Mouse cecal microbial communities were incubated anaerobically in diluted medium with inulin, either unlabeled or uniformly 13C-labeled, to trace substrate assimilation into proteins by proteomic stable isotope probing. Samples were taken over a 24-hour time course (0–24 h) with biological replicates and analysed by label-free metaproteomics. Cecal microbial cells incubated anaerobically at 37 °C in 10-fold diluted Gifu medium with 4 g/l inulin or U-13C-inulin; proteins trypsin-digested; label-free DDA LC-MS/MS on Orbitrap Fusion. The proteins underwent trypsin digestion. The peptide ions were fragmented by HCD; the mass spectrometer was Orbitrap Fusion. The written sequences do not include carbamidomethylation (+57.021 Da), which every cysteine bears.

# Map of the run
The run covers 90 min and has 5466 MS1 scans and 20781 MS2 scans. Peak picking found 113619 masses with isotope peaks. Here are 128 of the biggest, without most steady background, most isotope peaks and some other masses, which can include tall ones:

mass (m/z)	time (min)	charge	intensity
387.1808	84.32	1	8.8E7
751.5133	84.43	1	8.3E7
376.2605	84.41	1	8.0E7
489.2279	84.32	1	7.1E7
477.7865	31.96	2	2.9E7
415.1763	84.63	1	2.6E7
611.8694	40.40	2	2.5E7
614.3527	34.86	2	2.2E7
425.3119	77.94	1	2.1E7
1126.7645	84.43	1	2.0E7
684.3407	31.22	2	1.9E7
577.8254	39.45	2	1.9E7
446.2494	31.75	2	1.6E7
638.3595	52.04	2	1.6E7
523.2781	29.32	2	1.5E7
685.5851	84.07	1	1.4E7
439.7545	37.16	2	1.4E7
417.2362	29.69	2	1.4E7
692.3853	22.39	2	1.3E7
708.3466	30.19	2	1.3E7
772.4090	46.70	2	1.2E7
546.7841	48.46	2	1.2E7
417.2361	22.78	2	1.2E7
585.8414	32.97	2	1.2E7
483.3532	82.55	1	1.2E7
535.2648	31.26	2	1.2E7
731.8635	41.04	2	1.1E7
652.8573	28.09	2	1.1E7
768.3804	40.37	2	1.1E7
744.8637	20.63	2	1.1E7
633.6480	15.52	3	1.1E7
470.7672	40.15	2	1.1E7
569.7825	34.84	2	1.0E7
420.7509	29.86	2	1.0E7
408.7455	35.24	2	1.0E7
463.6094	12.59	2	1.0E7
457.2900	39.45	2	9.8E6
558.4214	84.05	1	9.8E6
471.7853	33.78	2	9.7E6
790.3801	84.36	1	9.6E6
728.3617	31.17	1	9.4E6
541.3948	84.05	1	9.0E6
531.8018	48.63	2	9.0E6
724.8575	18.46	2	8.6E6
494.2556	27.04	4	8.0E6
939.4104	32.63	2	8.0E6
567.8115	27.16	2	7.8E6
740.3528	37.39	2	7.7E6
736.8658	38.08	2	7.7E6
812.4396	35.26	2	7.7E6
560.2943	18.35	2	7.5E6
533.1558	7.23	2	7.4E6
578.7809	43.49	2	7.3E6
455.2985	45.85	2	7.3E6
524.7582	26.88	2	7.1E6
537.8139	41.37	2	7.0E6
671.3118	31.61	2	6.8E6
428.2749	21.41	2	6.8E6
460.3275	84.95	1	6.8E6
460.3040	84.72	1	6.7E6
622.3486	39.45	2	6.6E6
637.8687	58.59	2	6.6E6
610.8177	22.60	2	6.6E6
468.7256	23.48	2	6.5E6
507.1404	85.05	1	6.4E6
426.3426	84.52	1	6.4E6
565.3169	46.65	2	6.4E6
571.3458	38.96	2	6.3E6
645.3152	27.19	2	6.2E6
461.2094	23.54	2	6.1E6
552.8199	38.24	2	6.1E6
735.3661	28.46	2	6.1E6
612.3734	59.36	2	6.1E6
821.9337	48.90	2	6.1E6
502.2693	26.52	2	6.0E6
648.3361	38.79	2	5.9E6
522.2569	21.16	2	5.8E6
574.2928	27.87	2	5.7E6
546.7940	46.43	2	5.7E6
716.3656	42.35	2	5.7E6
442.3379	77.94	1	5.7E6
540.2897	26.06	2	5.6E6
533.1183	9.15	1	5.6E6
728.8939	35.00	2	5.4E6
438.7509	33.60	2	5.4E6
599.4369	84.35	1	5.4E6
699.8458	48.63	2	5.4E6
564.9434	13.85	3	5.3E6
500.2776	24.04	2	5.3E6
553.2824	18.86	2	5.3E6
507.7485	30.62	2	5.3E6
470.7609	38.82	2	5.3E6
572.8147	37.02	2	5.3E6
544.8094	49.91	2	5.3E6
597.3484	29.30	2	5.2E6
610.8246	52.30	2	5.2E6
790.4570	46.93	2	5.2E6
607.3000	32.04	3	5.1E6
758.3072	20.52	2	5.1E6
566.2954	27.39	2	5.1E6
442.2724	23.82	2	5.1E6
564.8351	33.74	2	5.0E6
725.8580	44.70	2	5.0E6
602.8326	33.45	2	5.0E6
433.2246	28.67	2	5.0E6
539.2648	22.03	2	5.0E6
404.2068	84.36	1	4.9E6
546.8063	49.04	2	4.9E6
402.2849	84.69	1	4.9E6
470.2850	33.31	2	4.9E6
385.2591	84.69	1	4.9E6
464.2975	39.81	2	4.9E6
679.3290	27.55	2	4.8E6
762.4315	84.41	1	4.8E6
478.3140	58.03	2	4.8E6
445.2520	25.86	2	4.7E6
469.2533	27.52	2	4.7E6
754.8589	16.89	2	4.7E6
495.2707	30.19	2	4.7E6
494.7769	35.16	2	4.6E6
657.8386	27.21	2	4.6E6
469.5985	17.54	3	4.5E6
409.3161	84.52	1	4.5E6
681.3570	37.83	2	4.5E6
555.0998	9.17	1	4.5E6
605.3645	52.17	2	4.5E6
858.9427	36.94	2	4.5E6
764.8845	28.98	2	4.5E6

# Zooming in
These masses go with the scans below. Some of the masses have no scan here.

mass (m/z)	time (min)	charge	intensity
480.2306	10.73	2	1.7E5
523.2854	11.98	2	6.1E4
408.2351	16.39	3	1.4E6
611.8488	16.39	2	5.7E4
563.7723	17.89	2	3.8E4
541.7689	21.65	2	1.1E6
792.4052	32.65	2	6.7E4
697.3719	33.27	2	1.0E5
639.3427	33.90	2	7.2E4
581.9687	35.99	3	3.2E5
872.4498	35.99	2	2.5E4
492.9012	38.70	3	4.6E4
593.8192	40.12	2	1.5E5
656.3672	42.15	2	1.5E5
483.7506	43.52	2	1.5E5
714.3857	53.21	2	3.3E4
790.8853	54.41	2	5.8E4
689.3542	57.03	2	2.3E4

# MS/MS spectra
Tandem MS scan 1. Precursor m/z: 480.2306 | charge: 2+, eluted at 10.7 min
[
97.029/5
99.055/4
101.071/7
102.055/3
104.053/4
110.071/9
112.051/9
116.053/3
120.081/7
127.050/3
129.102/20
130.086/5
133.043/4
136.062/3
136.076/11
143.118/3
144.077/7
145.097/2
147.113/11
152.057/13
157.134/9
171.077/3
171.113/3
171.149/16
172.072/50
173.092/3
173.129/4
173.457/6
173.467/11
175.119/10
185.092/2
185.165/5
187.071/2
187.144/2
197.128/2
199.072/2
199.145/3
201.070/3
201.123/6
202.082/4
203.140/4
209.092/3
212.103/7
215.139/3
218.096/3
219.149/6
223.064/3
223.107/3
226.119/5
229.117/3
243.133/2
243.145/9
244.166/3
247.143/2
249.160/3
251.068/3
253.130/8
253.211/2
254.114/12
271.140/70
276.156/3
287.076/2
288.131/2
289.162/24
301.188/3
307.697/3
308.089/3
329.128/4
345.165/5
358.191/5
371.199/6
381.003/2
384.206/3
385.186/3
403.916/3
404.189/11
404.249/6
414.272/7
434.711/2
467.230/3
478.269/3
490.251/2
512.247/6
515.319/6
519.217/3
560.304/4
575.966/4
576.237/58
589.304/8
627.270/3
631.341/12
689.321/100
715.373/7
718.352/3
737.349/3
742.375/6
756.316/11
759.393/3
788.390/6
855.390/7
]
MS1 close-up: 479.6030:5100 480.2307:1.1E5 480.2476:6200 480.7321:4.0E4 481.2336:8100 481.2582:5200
Ion assignments:
m/z 175.119: y1+ +R
m/z 289.162: y2+ +N
m/z 404.189: y3+ +D
m/z 519.217: y4+ +D
m/z 576.237: y5+ +G
m/z 689.321: y6+ +I
m/z 345.165: y6++
m/z 788.390: y7+ +V
m/z 172.072: b2+ +NG
m/z 271.140: b3+ +V
m/z 253.130: b3-H2O+
m/z 254.114: b3-NH3+
m/z 144.077: a2+
m/z 243.145: a3+
m/z 143.118: internal IG-CO
m/z 171.113: internal IG
Shortlist:
  NGVIGDDNR - 0.99

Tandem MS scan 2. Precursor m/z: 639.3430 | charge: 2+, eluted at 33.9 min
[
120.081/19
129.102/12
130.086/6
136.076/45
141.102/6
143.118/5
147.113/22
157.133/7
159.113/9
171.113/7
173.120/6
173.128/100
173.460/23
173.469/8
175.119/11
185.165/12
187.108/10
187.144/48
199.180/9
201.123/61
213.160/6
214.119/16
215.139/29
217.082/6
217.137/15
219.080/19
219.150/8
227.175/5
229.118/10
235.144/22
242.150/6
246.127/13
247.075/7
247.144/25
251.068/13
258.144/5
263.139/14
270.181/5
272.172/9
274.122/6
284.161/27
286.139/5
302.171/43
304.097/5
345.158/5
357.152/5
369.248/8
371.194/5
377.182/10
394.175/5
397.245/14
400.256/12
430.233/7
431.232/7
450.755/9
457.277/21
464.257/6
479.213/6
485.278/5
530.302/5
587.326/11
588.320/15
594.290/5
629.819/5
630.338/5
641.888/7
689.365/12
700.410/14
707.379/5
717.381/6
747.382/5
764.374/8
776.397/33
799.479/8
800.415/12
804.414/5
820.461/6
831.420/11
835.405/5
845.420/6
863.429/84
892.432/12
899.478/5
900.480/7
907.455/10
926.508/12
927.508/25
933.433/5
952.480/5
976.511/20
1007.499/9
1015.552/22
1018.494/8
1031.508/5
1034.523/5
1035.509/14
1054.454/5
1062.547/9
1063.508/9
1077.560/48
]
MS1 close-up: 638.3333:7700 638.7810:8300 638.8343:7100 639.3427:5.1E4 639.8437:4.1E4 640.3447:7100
Ion assignments:
m/z 147.113: y1+ +K
m/z 400.256: y4+ +PGV
m/z 457.277: y5+ +G
m/z 588.320: y6+ +M
m/z 689.365: y7+ +T
m/z 776.397: y8+ +S
m/z 863.429: y9+ +S
m/z 976.511: y10+ +L
m/z 1077.560: y11+ +T
m/z 201.123: b2+ +SI
m/z 302.171: b3+ +T
m/z 129.102: y1-H2O+
m/z 130.086: y1-NH3+
m/z 845.420: y9-H2O+
m/z 284.161: b3-H2O+
m/z 397.245: b4-H2O+
m/z 173.128: a2+
m/z 630.338: precursor-H2O++
Shortlist:
  SITLSSTMGPGVK - 0.99

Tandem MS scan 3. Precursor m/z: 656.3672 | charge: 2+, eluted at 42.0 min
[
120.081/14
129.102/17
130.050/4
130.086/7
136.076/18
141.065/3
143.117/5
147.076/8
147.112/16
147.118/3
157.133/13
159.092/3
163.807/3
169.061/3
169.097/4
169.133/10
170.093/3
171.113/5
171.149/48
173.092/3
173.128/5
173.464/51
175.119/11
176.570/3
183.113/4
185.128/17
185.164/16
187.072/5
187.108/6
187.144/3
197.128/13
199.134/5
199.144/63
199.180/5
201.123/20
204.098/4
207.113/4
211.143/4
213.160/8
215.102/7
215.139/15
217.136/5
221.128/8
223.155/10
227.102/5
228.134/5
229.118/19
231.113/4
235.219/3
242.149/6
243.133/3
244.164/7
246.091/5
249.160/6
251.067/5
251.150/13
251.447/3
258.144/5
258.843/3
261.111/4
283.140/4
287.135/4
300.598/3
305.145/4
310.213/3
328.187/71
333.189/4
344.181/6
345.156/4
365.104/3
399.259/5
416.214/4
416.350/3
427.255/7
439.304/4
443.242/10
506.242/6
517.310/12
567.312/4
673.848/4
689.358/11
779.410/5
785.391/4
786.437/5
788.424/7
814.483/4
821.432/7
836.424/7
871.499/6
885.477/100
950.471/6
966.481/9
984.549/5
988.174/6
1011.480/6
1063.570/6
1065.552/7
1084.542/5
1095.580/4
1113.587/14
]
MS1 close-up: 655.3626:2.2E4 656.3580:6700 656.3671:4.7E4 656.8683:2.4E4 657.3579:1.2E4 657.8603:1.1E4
Ion assignments:
m/z 175.119: y1+ +R
m/z 333.189: y3+ +TG
m/z 517.310: y5+ +AL
m/z 689.358: y7+ +GD
m/z 788.424: y8+ +V
m/z 885.477: y9+ +P
m/z 443.242: y9++
m/z 984.549: y10+ +V
m/z 1113.587: y11+ +E
m/z 199.144: b2+ +VV
m/z 328.187: b3+ +E
m/z 427.255: b4+ +V
m/z 1095.580: y11-H2O+
m/z 171.149: a2+
m/z 399.259: a4+
Shortlist:
  VVEVPVGDALTGR - 0.99

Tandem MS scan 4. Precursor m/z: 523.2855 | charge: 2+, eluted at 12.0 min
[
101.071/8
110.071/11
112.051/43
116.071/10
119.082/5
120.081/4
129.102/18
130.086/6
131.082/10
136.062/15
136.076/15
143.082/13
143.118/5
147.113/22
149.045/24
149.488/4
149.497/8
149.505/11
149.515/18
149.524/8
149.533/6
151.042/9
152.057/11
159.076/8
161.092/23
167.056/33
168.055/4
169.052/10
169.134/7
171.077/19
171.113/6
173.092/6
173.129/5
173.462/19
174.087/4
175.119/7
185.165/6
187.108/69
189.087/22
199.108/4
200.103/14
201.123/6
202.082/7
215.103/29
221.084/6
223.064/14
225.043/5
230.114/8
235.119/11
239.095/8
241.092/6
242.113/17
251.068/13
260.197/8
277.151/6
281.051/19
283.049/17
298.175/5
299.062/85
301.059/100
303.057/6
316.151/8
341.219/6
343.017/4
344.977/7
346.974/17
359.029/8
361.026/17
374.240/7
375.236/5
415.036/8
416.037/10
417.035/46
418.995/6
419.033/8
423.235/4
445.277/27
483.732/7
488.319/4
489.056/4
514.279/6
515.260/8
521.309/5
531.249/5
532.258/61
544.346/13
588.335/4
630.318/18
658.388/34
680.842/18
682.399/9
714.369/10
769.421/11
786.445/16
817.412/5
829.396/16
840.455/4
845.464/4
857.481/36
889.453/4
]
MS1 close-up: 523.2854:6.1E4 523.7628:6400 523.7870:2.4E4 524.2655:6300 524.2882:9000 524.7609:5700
Ion assignments:
m/z 147.113: y1+ +K
m/z 260.197: y2+ +I
m/z 374.240: y3+ +N
m/z 445.277: y4+ +A
m/z 544.346: y5+ +V
m/z 658.388: y6+ +N
m/z 786.445: y7+ +Q
m/z 857.481: y8+ +A
m/z 189.087: b2+ +ST
m/z 129.102: y1-H2O+
m/z 130.086: y1-NH3+
m/z 769.421: y7-NH3+
m/z 840.455: y8-NH3+
m/z 171.077: b2-H2O+
m/z 242.113: b3-H2O+
m/z 161.092: a2+
m/z 514.279: precursor-H2O++
m/z 101.071: Imm-Q
Shortlist:
  STAQNVANIK - 0.99

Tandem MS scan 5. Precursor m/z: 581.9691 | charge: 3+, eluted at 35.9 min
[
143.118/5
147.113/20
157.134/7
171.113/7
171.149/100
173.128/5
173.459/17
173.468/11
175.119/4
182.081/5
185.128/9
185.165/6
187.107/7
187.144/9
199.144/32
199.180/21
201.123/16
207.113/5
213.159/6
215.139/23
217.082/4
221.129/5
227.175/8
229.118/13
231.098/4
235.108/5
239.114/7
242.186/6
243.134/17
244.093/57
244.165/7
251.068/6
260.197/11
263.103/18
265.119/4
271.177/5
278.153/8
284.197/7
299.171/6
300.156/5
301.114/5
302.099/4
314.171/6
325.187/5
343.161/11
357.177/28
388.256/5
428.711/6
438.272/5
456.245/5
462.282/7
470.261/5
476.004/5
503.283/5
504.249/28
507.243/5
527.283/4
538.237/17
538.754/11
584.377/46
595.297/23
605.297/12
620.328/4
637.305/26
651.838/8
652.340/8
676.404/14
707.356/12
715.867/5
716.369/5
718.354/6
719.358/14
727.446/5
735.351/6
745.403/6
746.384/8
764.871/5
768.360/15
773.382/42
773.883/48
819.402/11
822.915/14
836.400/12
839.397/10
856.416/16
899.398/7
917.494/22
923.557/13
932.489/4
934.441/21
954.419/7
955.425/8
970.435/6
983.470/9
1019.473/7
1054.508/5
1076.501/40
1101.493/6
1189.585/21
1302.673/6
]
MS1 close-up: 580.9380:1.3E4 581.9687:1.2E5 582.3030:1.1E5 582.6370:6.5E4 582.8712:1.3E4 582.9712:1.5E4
Ion assignments:
m/z 147.113: y1+ +K
m/z 260.197: y2+ +L
m/z 388.256: y3+ +Q
m/z 503.283: y4+ +D
m/z 719.358: y6+ +SE
m/z 856.416: y7+ +H
m/z 428.711: y7++
m/z 1019.473: y8+ +Y
m/z 1076.501: y9+ +G
m/z 538.754: y9++
m/z 1189.585: y10+ +I
m/z 595.297: y10++
m/z 1302.673: y11+ +I
m/z 651.838: y11++
m/z 715.867: y12++ +Q
m/z 773.382: y13++ +D
m/z 822.915: y14++ +V
m/z 199.144: b2+ +VV
m/z 314.171: b3+ +D
m/z 242.186: y2-H2O+
m/z 839.397: y7-NH3+
m/z 707.356: y12-NH3++
m/z 764.871: y13-NH3++
m/z 171.149: a2+
m/z 284.197: internal IIG
m/z 343.161: internal VDQ
m/z 357.177: internal DQI
m/z 456.245: internal VDQI
m/z 470.261: internal DQII
m/z 652.340: y11++ 13C
m/z 716.369: y12++ 13C
m/z 773.883: y13++ 13C
Shortlist:
  VVDQIIGYHSEDQLK - 0.99

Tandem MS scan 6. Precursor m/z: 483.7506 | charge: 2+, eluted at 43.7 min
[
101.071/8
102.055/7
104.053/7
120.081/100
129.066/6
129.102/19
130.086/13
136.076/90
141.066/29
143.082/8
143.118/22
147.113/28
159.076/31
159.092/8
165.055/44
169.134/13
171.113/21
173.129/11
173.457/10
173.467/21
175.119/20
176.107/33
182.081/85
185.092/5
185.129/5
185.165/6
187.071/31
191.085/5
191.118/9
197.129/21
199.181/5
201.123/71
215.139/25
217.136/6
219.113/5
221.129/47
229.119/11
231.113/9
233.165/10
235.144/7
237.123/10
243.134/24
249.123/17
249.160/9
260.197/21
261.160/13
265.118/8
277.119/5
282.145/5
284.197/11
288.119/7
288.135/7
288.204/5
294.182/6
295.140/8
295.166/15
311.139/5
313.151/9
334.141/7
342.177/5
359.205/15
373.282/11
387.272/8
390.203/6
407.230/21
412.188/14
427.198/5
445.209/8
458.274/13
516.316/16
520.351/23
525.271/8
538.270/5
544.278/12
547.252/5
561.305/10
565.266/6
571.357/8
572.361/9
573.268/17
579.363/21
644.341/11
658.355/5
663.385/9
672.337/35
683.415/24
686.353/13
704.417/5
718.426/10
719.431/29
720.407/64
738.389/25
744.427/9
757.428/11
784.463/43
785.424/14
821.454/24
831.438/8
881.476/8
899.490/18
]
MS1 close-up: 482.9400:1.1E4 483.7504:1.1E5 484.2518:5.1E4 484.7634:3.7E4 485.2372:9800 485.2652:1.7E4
Ion assignments:
m/z 182.081: y1+ +Y
m/z 295.166: y2+ +L
m/z 197.129: b2+ +VP
m/z 294.182: b3+ +P
m/z 544.278: b5+ +SY
m/z 672.337: b6+ +Q
m/z 785.424: b7+ +L
m/z 169.134: a2+
m/z 644.341: a6+
m/z 757.428: a7+
m/z 101.071: Imm-Q
m/z 136.076: Imm-Y
Shortlist:
  VPPSYQLY - 0.60
  none of these - 0.40

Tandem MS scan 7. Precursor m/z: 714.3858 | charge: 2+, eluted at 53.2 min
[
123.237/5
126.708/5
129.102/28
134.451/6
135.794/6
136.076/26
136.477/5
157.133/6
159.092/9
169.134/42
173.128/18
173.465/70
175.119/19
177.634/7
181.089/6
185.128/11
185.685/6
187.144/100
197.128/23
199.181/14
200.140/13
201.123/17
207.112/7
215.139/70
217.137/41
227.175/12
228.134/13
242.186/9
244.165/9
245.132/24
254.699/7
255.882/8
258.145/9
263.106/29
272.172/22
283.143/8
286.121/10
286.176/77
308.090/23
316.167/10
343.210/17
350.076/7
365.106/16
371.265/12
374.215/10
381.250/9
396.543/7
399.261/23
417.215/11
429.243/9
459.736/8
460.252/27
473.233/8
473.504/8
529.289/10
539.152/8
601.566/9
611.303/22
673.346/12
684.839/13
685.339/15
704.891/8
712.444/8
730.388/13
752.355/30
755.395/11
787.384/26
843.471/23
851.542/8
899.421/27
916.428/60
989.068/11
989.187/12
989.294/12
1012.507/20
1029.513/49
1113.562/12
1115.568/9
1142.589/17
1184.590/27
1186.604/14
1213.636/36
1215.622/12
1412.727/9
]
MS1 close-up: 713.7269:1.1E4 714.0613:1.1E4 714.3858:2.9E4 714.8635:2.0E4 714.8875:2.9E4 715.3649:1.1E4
Ion assignments:
m/z 175.119: y1+ +R
m/z 460.252: y4+ +PST
m/z 752.355: y6+ +YE
m/z 899.421: y7+ +F
m/z 1012.507: y8+ +L
m/z 1113.562: y9+ +T
m/z 1184.590: y10+ +A
m/z 242.186: b2+ +KL
m/z 136.076: Imm-Y
Shortlist:
  KLATLFYEPSTR selected as M+2 - 0.85
  none of these - 0.15

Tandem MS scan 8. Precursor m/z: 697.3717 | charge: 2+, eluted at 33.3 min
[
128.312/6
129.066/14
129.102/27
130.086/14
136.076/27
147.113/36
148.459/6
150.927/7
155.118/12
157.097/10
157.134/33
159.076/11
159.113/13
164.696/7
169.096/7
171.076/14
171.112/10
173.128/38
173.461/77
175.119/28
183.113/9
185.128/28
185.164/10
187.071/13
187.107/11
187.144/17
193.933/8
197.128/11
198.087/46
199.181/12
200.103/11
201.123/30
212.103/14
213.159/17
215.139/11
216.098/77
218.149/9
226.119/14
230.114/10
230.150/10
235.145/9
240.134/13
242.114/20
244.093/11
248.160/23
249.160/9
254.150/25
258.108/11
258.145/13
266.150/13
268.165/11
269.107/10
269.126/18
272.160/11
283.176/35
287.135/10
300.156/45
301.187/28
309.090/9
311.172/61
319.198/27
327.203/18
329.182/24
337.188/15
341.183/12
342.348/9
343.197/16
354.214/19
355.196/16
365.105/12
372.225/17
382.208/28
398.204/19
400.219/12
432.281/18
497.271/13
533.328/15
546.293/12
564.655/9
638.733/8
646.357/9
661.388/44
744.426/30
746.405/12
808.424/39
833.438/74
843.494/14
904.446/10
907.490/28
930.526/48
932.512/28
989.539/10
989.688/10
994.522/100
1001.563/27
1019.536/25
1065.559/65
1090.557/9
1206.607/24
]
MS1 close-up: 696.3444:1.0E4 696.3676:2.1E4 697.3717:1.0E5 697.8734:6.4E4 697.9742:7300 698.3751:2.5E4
Ion assignments:
m/z 147.113: y1+ +K
m/z 248.160: y2+ +T
m/z 319.198: y3+ +A
m/z 432.281: y4+ +L
m/z 533.328: y5+ +T
m/z 661.388: y7+ +GA
m/z 808.424: y8+ +M[Oxidation]
m/z 907.490: y9+ +V
m/z 994.522: y10+ +S
m/z 1065.559: y11+ +A
m/z 129.066: b2+ +GA
m/z 216.098: b3+ +S
m/z 329.182: b4+ +L
m/z 400.219: b5+ +A
m/z 129.102: y1-H2O+
m/z 130.086: y1-NH3+
m/z 230.150: y2-H2O+
m/z 301.187: y3-H2O+
m/z 744.426: y8-CH4SO+
m/z 843.494: y9-CH4SO+
m/z 930.526: y10-CH4SO+
m/z 1001.563: y11-CH4SO+
m/z 198.087: b3-H2O+
m/z 311.172: b4-H2O+
m/z 382.208: b5-H2O+
m/z 372.225: a5+
m/z 212.103: internal GAT-H2O
m/z 230.114: internal GAT
m/z 240.134: internal ASV-H2O
m/z 254.150: internal ASL-H2O
m/z 258.145: internal ASV
m/z 272.160: internal ASL
m/z 343.197: internal ASLA
Shortlist:
  GASLASVM[Oxidation]GATLATK - 0.99

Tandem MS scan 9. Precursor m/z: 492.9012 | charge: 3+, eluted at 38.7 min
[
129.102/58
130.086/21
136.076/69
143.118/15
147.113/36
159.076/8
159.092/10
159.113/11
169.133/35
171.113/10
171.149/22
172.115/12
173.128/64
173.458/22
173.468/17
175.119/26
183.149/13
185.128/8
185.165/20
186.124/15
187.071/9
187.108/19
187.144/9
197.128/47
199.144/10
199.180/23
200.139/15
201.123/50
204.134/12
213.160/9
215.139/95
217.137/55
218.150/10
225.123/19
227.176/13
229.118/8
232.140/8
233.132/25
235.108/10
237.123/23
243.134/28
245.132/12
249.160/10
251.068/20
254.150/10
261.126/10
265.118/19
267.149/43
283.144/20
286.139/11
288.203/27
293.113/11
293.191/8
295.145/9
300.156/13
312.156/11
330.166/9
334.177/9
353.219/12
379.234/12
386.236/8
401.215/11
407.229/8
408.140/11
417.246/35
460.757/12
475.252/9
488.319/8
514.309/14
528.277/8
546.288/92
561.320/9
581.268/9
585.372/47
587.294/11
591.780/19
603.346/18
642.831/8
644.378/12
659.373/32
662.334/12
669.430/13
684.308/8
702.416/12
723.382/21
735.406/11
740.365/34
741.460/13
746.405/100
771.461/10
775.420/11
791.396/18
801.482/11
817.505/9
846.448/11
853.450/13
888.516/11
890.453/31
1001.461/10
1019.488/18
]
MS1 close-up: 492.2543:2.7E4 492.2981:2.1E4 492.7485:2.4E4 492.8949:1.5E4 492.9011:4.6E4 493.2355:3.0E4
Ion assignments:
m/z 147.113: y1+ +K
m/z 267.149: y4++ +EEK
m/z 662.334: y5+ +E
m/z 775.420: y6+ +L
m/z 890.453: y7+ +D
m/z 1019.488: y8+ +E
m/z 591.780: y9++ +Y
m/z 295.145: b2+ +FF
m/z 129.102: y1-H2O+
m/z 130.086: y1-NH3+
m/z 386.236: y3-H2O+
m/z 136.076: Imm-Y
Shortlist:
  FFYEDLEEEKK - 0.90

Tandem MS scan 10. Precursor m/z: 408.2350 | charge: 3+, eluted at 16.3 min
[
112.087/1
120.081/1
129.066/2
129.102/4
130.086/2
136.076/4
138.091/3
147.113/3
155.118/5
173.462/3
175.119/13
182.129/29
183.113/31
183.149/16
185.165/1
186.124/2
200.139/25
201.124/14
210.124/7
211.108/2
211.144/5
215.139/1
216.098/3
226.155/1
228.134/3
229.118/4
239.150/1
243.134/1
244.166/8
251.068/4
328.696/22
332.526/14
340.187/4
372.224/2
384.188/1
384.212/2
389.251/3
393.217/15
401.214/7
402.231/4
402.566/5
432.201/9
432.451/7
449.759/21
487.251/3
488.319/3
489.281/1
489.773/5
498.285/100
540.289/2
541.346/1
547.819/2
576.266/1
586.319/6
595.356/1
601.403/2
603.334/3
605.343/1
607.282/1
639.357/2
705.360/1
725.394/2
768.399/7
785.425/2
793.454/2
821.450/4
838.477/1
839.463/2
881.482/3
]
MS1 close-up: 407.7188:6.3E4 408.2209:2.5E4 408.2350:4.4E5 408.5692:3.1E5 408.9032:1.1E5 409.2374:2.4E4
Ion assignments:
m/z 175.119: y1+ +R
m/z 401.214: y3+ +PE
m/z 328.696: y5++ +VR
m/z 785.425: y6+ +E
m/z 393.217: y6++
m/z 449.759: y7++ +I
m/z 498.285: y8++ +P
m/z 332.526: y8+++
m/z 547.819: y9++ +V
m/z 228.134: b2+ +QV
m/z 384.188: y3-NH3+
m/z 540.289: y4-NH3+
m/z 639.357: y5-NH3+
m/z 768.399: y6-NH3+
m/z 384.212: y6-H2O++
m/z 881.482: y7-NH3+
m/z 489.281: y8-H2O++
m/z 489.773: y8-NH3++
m/z 210.124: b2-H2O+
m/z 211.108: b2-NH3+
m/z 200.139: a2+
m/z 402.231: precursor-H2O+++
m/z 183.149: internal PI-CO
m/z 201.124: internal EV-CO
m/z 211.144: internal PI
m/z 215.139: internal IE-CO
m/z 229.118: internal EV
m/z 243.134: internal IE
m/z 340.187: internal PIE
m/z 595.356: internal PIEVR
m/z 112.087: Imm-R-NH3
m/z 402.566: precursor-H2O+++ 13C
Shortlist:
  QVPIEVRPER - 0.99

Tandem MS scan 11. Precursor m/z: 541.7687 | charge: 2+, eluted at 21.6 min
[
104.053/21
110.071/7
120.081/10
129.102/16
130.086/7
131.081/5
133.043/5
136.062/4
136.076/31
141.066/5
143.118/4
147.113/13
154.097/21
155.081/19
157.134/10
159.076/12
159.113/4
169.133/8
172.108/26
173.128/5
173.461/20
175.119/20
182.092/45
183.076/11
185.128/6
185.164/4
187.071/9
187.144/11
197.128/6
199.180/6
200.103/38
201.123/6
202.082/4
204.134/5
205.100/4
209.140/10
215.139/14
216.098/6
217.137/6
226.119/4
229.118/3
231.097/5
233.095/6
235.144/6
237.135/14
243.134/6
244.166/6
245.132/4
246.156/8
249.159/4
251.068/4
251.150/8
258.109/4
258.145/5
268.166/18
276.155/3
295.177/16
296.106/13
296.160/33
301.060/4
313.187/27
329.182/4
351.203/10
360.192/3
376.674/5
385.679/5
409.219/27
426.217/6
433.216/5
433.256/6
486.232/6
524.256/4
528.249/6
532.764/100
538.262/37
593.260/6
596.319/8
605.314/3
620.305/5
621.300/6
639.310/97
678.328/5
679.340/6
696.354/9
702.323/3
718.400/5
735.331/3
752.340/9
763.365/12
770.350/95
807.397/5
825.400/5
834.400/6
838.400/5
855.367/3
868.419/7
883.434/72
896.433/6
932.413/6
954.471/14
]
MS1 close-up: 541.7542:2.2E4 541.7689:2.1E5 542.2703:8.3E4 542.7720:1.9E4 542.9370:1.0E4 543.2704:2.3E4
Ion assignments: none made
Shortlist: not identified

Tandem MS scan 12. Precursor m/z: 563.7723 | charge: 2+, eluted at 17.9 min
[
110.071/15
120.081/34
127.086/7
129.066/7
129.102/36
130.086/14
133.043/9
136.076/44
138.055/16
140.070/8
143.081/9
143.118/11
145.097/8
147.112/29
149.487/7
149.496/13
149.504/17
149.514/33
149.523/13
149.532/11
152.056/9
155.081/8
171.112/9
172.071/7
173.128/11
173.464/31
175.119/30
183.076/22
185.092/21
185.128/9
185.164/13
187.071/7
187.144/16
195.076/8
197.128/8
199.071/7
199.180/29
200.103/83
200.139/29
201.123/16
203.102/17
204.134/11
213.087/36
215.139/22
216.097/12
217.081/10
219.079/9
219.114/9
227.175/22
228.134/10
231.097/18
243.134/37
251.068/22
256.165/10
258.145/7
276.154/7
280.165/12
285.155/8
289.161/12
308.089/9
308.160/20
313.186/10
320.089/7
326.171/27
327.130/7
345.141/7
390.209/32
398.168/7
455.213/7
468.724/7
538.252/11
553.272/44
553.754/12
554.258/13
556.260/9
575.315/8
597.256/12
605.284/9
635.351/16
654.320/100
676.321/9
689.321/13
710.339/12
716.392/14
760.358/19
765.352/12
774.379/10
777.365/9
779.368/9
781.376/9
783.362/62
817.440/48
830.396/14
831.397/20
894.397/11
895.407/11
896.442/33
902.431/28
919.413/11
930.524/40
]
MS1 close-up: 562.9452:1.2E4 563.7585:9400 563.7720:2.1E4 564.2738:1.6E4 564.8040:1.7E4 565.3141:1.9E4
Ion assignments:
m/z 175.119: y1+ +R
m/z 289.161: y2+ +N
m/z 390.209: y3+ +T
m/z 553.272: y4+ +Y
m/z 654.320: y5+ +T
m/z 783.362: y6+ +E
m/z 896.442: y7+ +L
m/z 231.097: b2+ +ET
m/z 765.352: y6-H2O+
m/z 213.087: b2-H2O+
m/z 326.171: b3-H2O+
m/z 455.213: b4-H2O+
m/z 556.260: b5-H2O+
m/z 203.102: a2+
m/z 136.076: Imm-Y
Shortlist:
  ETLETYTNR - 0.98

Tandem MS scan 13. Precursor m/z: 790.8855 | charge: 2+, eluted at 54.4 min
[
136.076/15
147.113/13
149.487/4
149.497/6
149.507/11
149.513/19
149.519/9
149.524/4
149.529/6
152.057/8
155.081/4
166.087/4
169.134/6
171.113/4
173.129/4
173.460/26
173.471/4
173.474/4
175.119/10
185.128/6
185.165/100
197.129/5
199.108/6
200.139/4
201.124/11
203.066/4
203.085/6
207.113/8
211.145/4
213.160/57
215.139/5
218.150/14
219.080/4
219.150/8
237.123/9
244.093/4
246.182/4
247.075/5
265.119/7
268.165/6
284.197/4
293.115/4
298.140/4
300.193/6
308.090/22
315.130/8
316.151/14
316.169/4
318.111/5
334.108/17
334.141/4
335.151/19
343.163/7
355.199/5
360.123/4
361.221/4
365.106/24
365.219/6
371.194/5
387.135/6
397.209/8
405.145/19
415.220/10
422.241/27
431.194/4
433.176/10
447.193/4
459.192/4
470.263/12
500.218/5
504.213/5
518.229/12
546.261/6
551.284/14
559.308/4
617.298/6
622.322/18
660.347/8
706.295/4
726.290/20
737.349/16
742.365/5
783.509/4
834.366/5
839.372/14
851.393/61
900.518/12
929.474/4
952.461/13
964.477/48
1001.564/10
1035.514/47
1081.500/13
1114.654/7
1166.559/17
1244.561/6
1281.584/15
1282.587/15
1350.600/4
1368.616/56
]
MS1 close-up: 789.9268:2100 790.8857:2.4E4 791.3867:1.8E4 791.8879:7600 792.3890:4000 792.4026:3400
Ion assignments:
m/z 147.113: y1+ +K
m/z 218.150: y2+ +A
m/z 365.219: y3+ +F
m/z 422.241: y4+ +G
m/z 551.284: y5+ +E
m/z 622.322: y6+ +A
m/z 737.349: y7+ +D
m/z 851.393: y8+ +N
m/z 1281.584: y12+
m/z 1368.616: y13+ +S
m/z 213.160: b2+ +VL
m/z 300.193: b3+ +S
m/z 200.139: y2-H2O+
m/z 201.124: y2-NH3+
m/z 834.366: y8-NH3+
m/z 1350.600: y13-H2O+
m/z 185.165: a2+
m/z 334.141: internal EGF
m/z 431.194: internal EMAV
m/z 1282.587: y12+ 13C
Shortlist:
  VLSEMAVNDAEGFAK - 0.98

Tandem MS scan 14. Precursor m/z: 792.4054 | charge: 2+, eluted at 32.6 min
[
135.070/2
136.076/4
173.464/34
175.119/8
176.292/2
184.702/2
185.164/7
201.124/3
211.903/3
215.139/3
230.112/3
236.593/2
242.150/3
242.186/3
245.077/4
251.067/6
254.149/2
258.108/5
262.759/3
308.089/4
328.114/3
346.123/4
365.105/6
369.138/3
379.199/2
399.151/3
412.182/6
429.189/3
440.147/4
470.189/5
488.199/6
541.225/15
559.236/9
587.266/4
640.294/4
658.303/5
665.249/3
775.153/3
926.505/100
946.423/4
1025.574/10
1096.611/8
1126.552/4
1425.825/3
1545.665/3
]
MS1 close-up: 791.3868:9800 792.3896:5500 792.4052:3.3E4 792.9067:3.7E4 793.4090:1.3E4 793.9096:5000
Ion assignments:
m/z 175.119: y1+ +R
m/z 926.505: y10+
m/z 1025.574: y11+ +V
m/z 1096.611: y12+ +A
m/z 258.108: b3+ +AAD
m/z 488.199: b5+ +ET
m/z 559.236: b6+ +A
m/z 658.303: b7+ +V
m/z 369.138: b4-H2O+
m/z 470.189: b5-H2O+
m/z 541.225: b6-H2O+
m/z 640.294: b7-H2O+
m/z 230.112: a3+
m/z 242.150: internal GAL
m/z 245.077: internal DE
m/z 328.114: internal DET-H2O
m/z 346.123: internal DET
Shortlist:
  AADETAVPAGGALAVDR - 0.90

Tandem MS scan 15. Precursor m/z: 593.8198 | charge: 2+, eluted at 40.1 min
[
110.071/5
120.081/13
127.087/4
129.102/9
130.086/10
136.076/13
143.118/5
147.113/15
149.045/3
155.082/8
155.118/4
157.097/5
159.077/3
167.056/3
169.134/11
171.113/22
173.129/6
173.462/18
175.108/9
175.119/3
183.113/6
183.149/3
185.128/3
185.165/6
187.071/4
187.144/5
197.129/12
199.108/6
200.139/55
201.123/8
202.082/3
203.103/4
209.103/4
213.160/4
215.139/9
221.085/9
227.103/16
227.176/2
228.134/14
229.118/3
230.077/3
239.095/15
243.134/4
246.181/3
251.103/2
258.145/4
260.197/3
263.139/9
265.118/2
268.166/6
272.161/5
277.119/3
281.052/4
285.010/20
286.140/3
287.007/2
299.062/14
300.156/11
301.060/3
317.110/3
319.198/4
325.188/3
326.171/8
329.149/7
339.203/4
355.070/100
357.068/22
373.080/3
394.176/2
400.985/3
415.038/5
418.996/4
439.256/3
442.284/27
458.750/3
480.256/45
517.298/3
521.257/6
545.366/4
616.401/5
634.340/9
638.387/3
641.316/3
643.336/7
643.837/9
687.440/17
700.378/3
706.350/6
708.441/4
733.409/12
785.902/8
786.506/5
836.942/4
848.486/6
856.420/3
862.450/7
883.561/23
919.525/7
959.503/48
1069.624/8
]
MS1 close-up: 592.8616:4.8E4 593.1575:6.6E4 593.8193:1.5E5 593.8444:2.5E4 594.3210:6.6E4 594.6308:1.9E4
Ion assignments:
m/z 147.113: y1+ +K
m/z 319.198: y3+ +AT
m/z 521.257: y5+ +SD
m/z 634.340: y6+ +I
m/z 733.409: y7+ +V
m/z 862.450: y8+ +E
m/z 959.503: y9+ +P
m/z 480.256: y9++
m/z 228.134: b2+ +NL
m/z 325.188: b3+ +P
m/z 129.102: y1-H2O+
m/z 130.086: y1-NH3+
m/z 200.139: a2+
m/z 326.171: internal PEV
m/z 439.256: internal LPEV
m/z 641.316: internal PEVISD
Shortlist:
  NLPEVISDATK - 0.99

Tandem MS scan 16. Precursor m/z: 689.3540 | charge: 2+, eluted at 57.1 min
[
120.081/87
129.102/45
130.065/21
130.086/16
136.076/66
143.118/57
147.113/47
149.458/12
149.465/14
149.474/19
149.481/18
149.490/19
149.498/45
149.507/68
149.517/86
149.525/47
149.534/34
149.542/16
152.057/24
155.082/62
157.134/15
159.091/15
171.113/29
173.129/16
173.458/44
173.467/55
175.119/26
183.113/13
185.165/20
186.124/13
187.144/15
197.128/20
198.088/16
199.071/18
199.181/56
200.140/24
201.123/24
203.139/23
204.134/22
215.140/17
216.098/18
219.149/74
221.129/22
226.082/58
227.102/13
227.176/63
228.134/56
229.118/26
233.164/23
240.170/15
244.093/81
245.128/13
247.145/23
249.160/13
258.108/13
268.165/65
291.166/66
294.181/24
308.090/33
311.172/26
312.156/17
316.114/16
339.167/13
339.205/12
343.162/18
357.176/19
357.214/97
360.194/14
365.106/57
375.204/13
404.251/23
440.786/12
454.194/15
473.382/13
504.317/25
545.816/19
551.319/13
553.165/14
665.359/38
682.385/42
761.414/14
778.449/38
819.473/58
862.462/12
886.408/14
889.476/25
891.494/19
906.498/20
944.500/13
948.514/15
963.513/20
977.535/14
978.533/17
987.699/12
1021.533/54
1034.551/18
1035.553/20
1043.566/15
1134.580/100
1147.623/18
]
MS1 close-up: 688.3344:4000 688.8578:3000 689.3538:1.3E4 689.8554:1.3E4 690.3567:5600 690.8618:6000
Ion assignments:
m/z 147.113: y1+ +K
m/z 204.134: y2+ +G
m/z 291.166: y3+ +S
m/z 404.251: y4+ +L
m/z 551.319: y5+ +F
m/z 665.359: y6+ +N
m/z 778.449: y7+ +L
m/z 906.498: y8+ +Q
m/z 1021.533: y9+ +D
m/z 244.093: b2+ +EN
m/z 357.176: b3+ +L
m/z 129.102: y1-H2O+
m/z 130.086: y1-NH3+
m/z 186.124: y2-H2O+
m/z 761.414: y7-NH3+
m/z 889.476: y8-NH3+
m/z 226.082: b2-H2O+
m/z 339.167: b3-H2O+
m/z 454.194: b4-H2O+
m/z 216.098: a2+
m/z 343.162: internal NLD
m/z 375.204: internal LNF
m/z 120.081: Imm-F
Shortlist:
  ENLDQLNFLSGK - 0.99

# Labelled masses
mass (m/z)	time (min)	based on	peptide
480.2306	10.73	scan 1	NGVIGDDNR
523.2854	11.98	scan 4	STAQNVANIK
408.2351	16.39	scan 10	QVPIEVRPER
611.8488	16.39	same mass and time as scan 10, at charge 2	QVPIEVRPER
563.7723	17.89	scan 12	ETLETYTNR
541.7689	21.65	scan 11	no label
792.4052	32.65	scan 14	AADETAVPAGGALAVDR
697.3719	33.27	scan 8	GASLASVM[Oxidation]GATLATK
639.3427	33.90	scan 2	SITLSSTMGPGVK
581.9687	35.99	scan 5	VVDQIIGYHSEDQLK
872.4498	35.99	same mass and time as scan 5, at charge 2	VVDQIIGYHSEDQLK
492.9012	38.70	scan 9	FFYEDLEEEKK
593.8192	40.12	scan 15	NLPEVISDATK
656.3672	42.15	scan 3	VVEVPVGDALTGR
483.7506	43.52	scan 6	VPPSYQLY (uncertain)
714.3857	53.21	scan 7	KLATLFYEPSTR selected as M+2
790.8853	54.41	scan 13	VLSEMAVNDAEGFAK
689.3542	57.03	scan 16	ENLDQLNFLSGK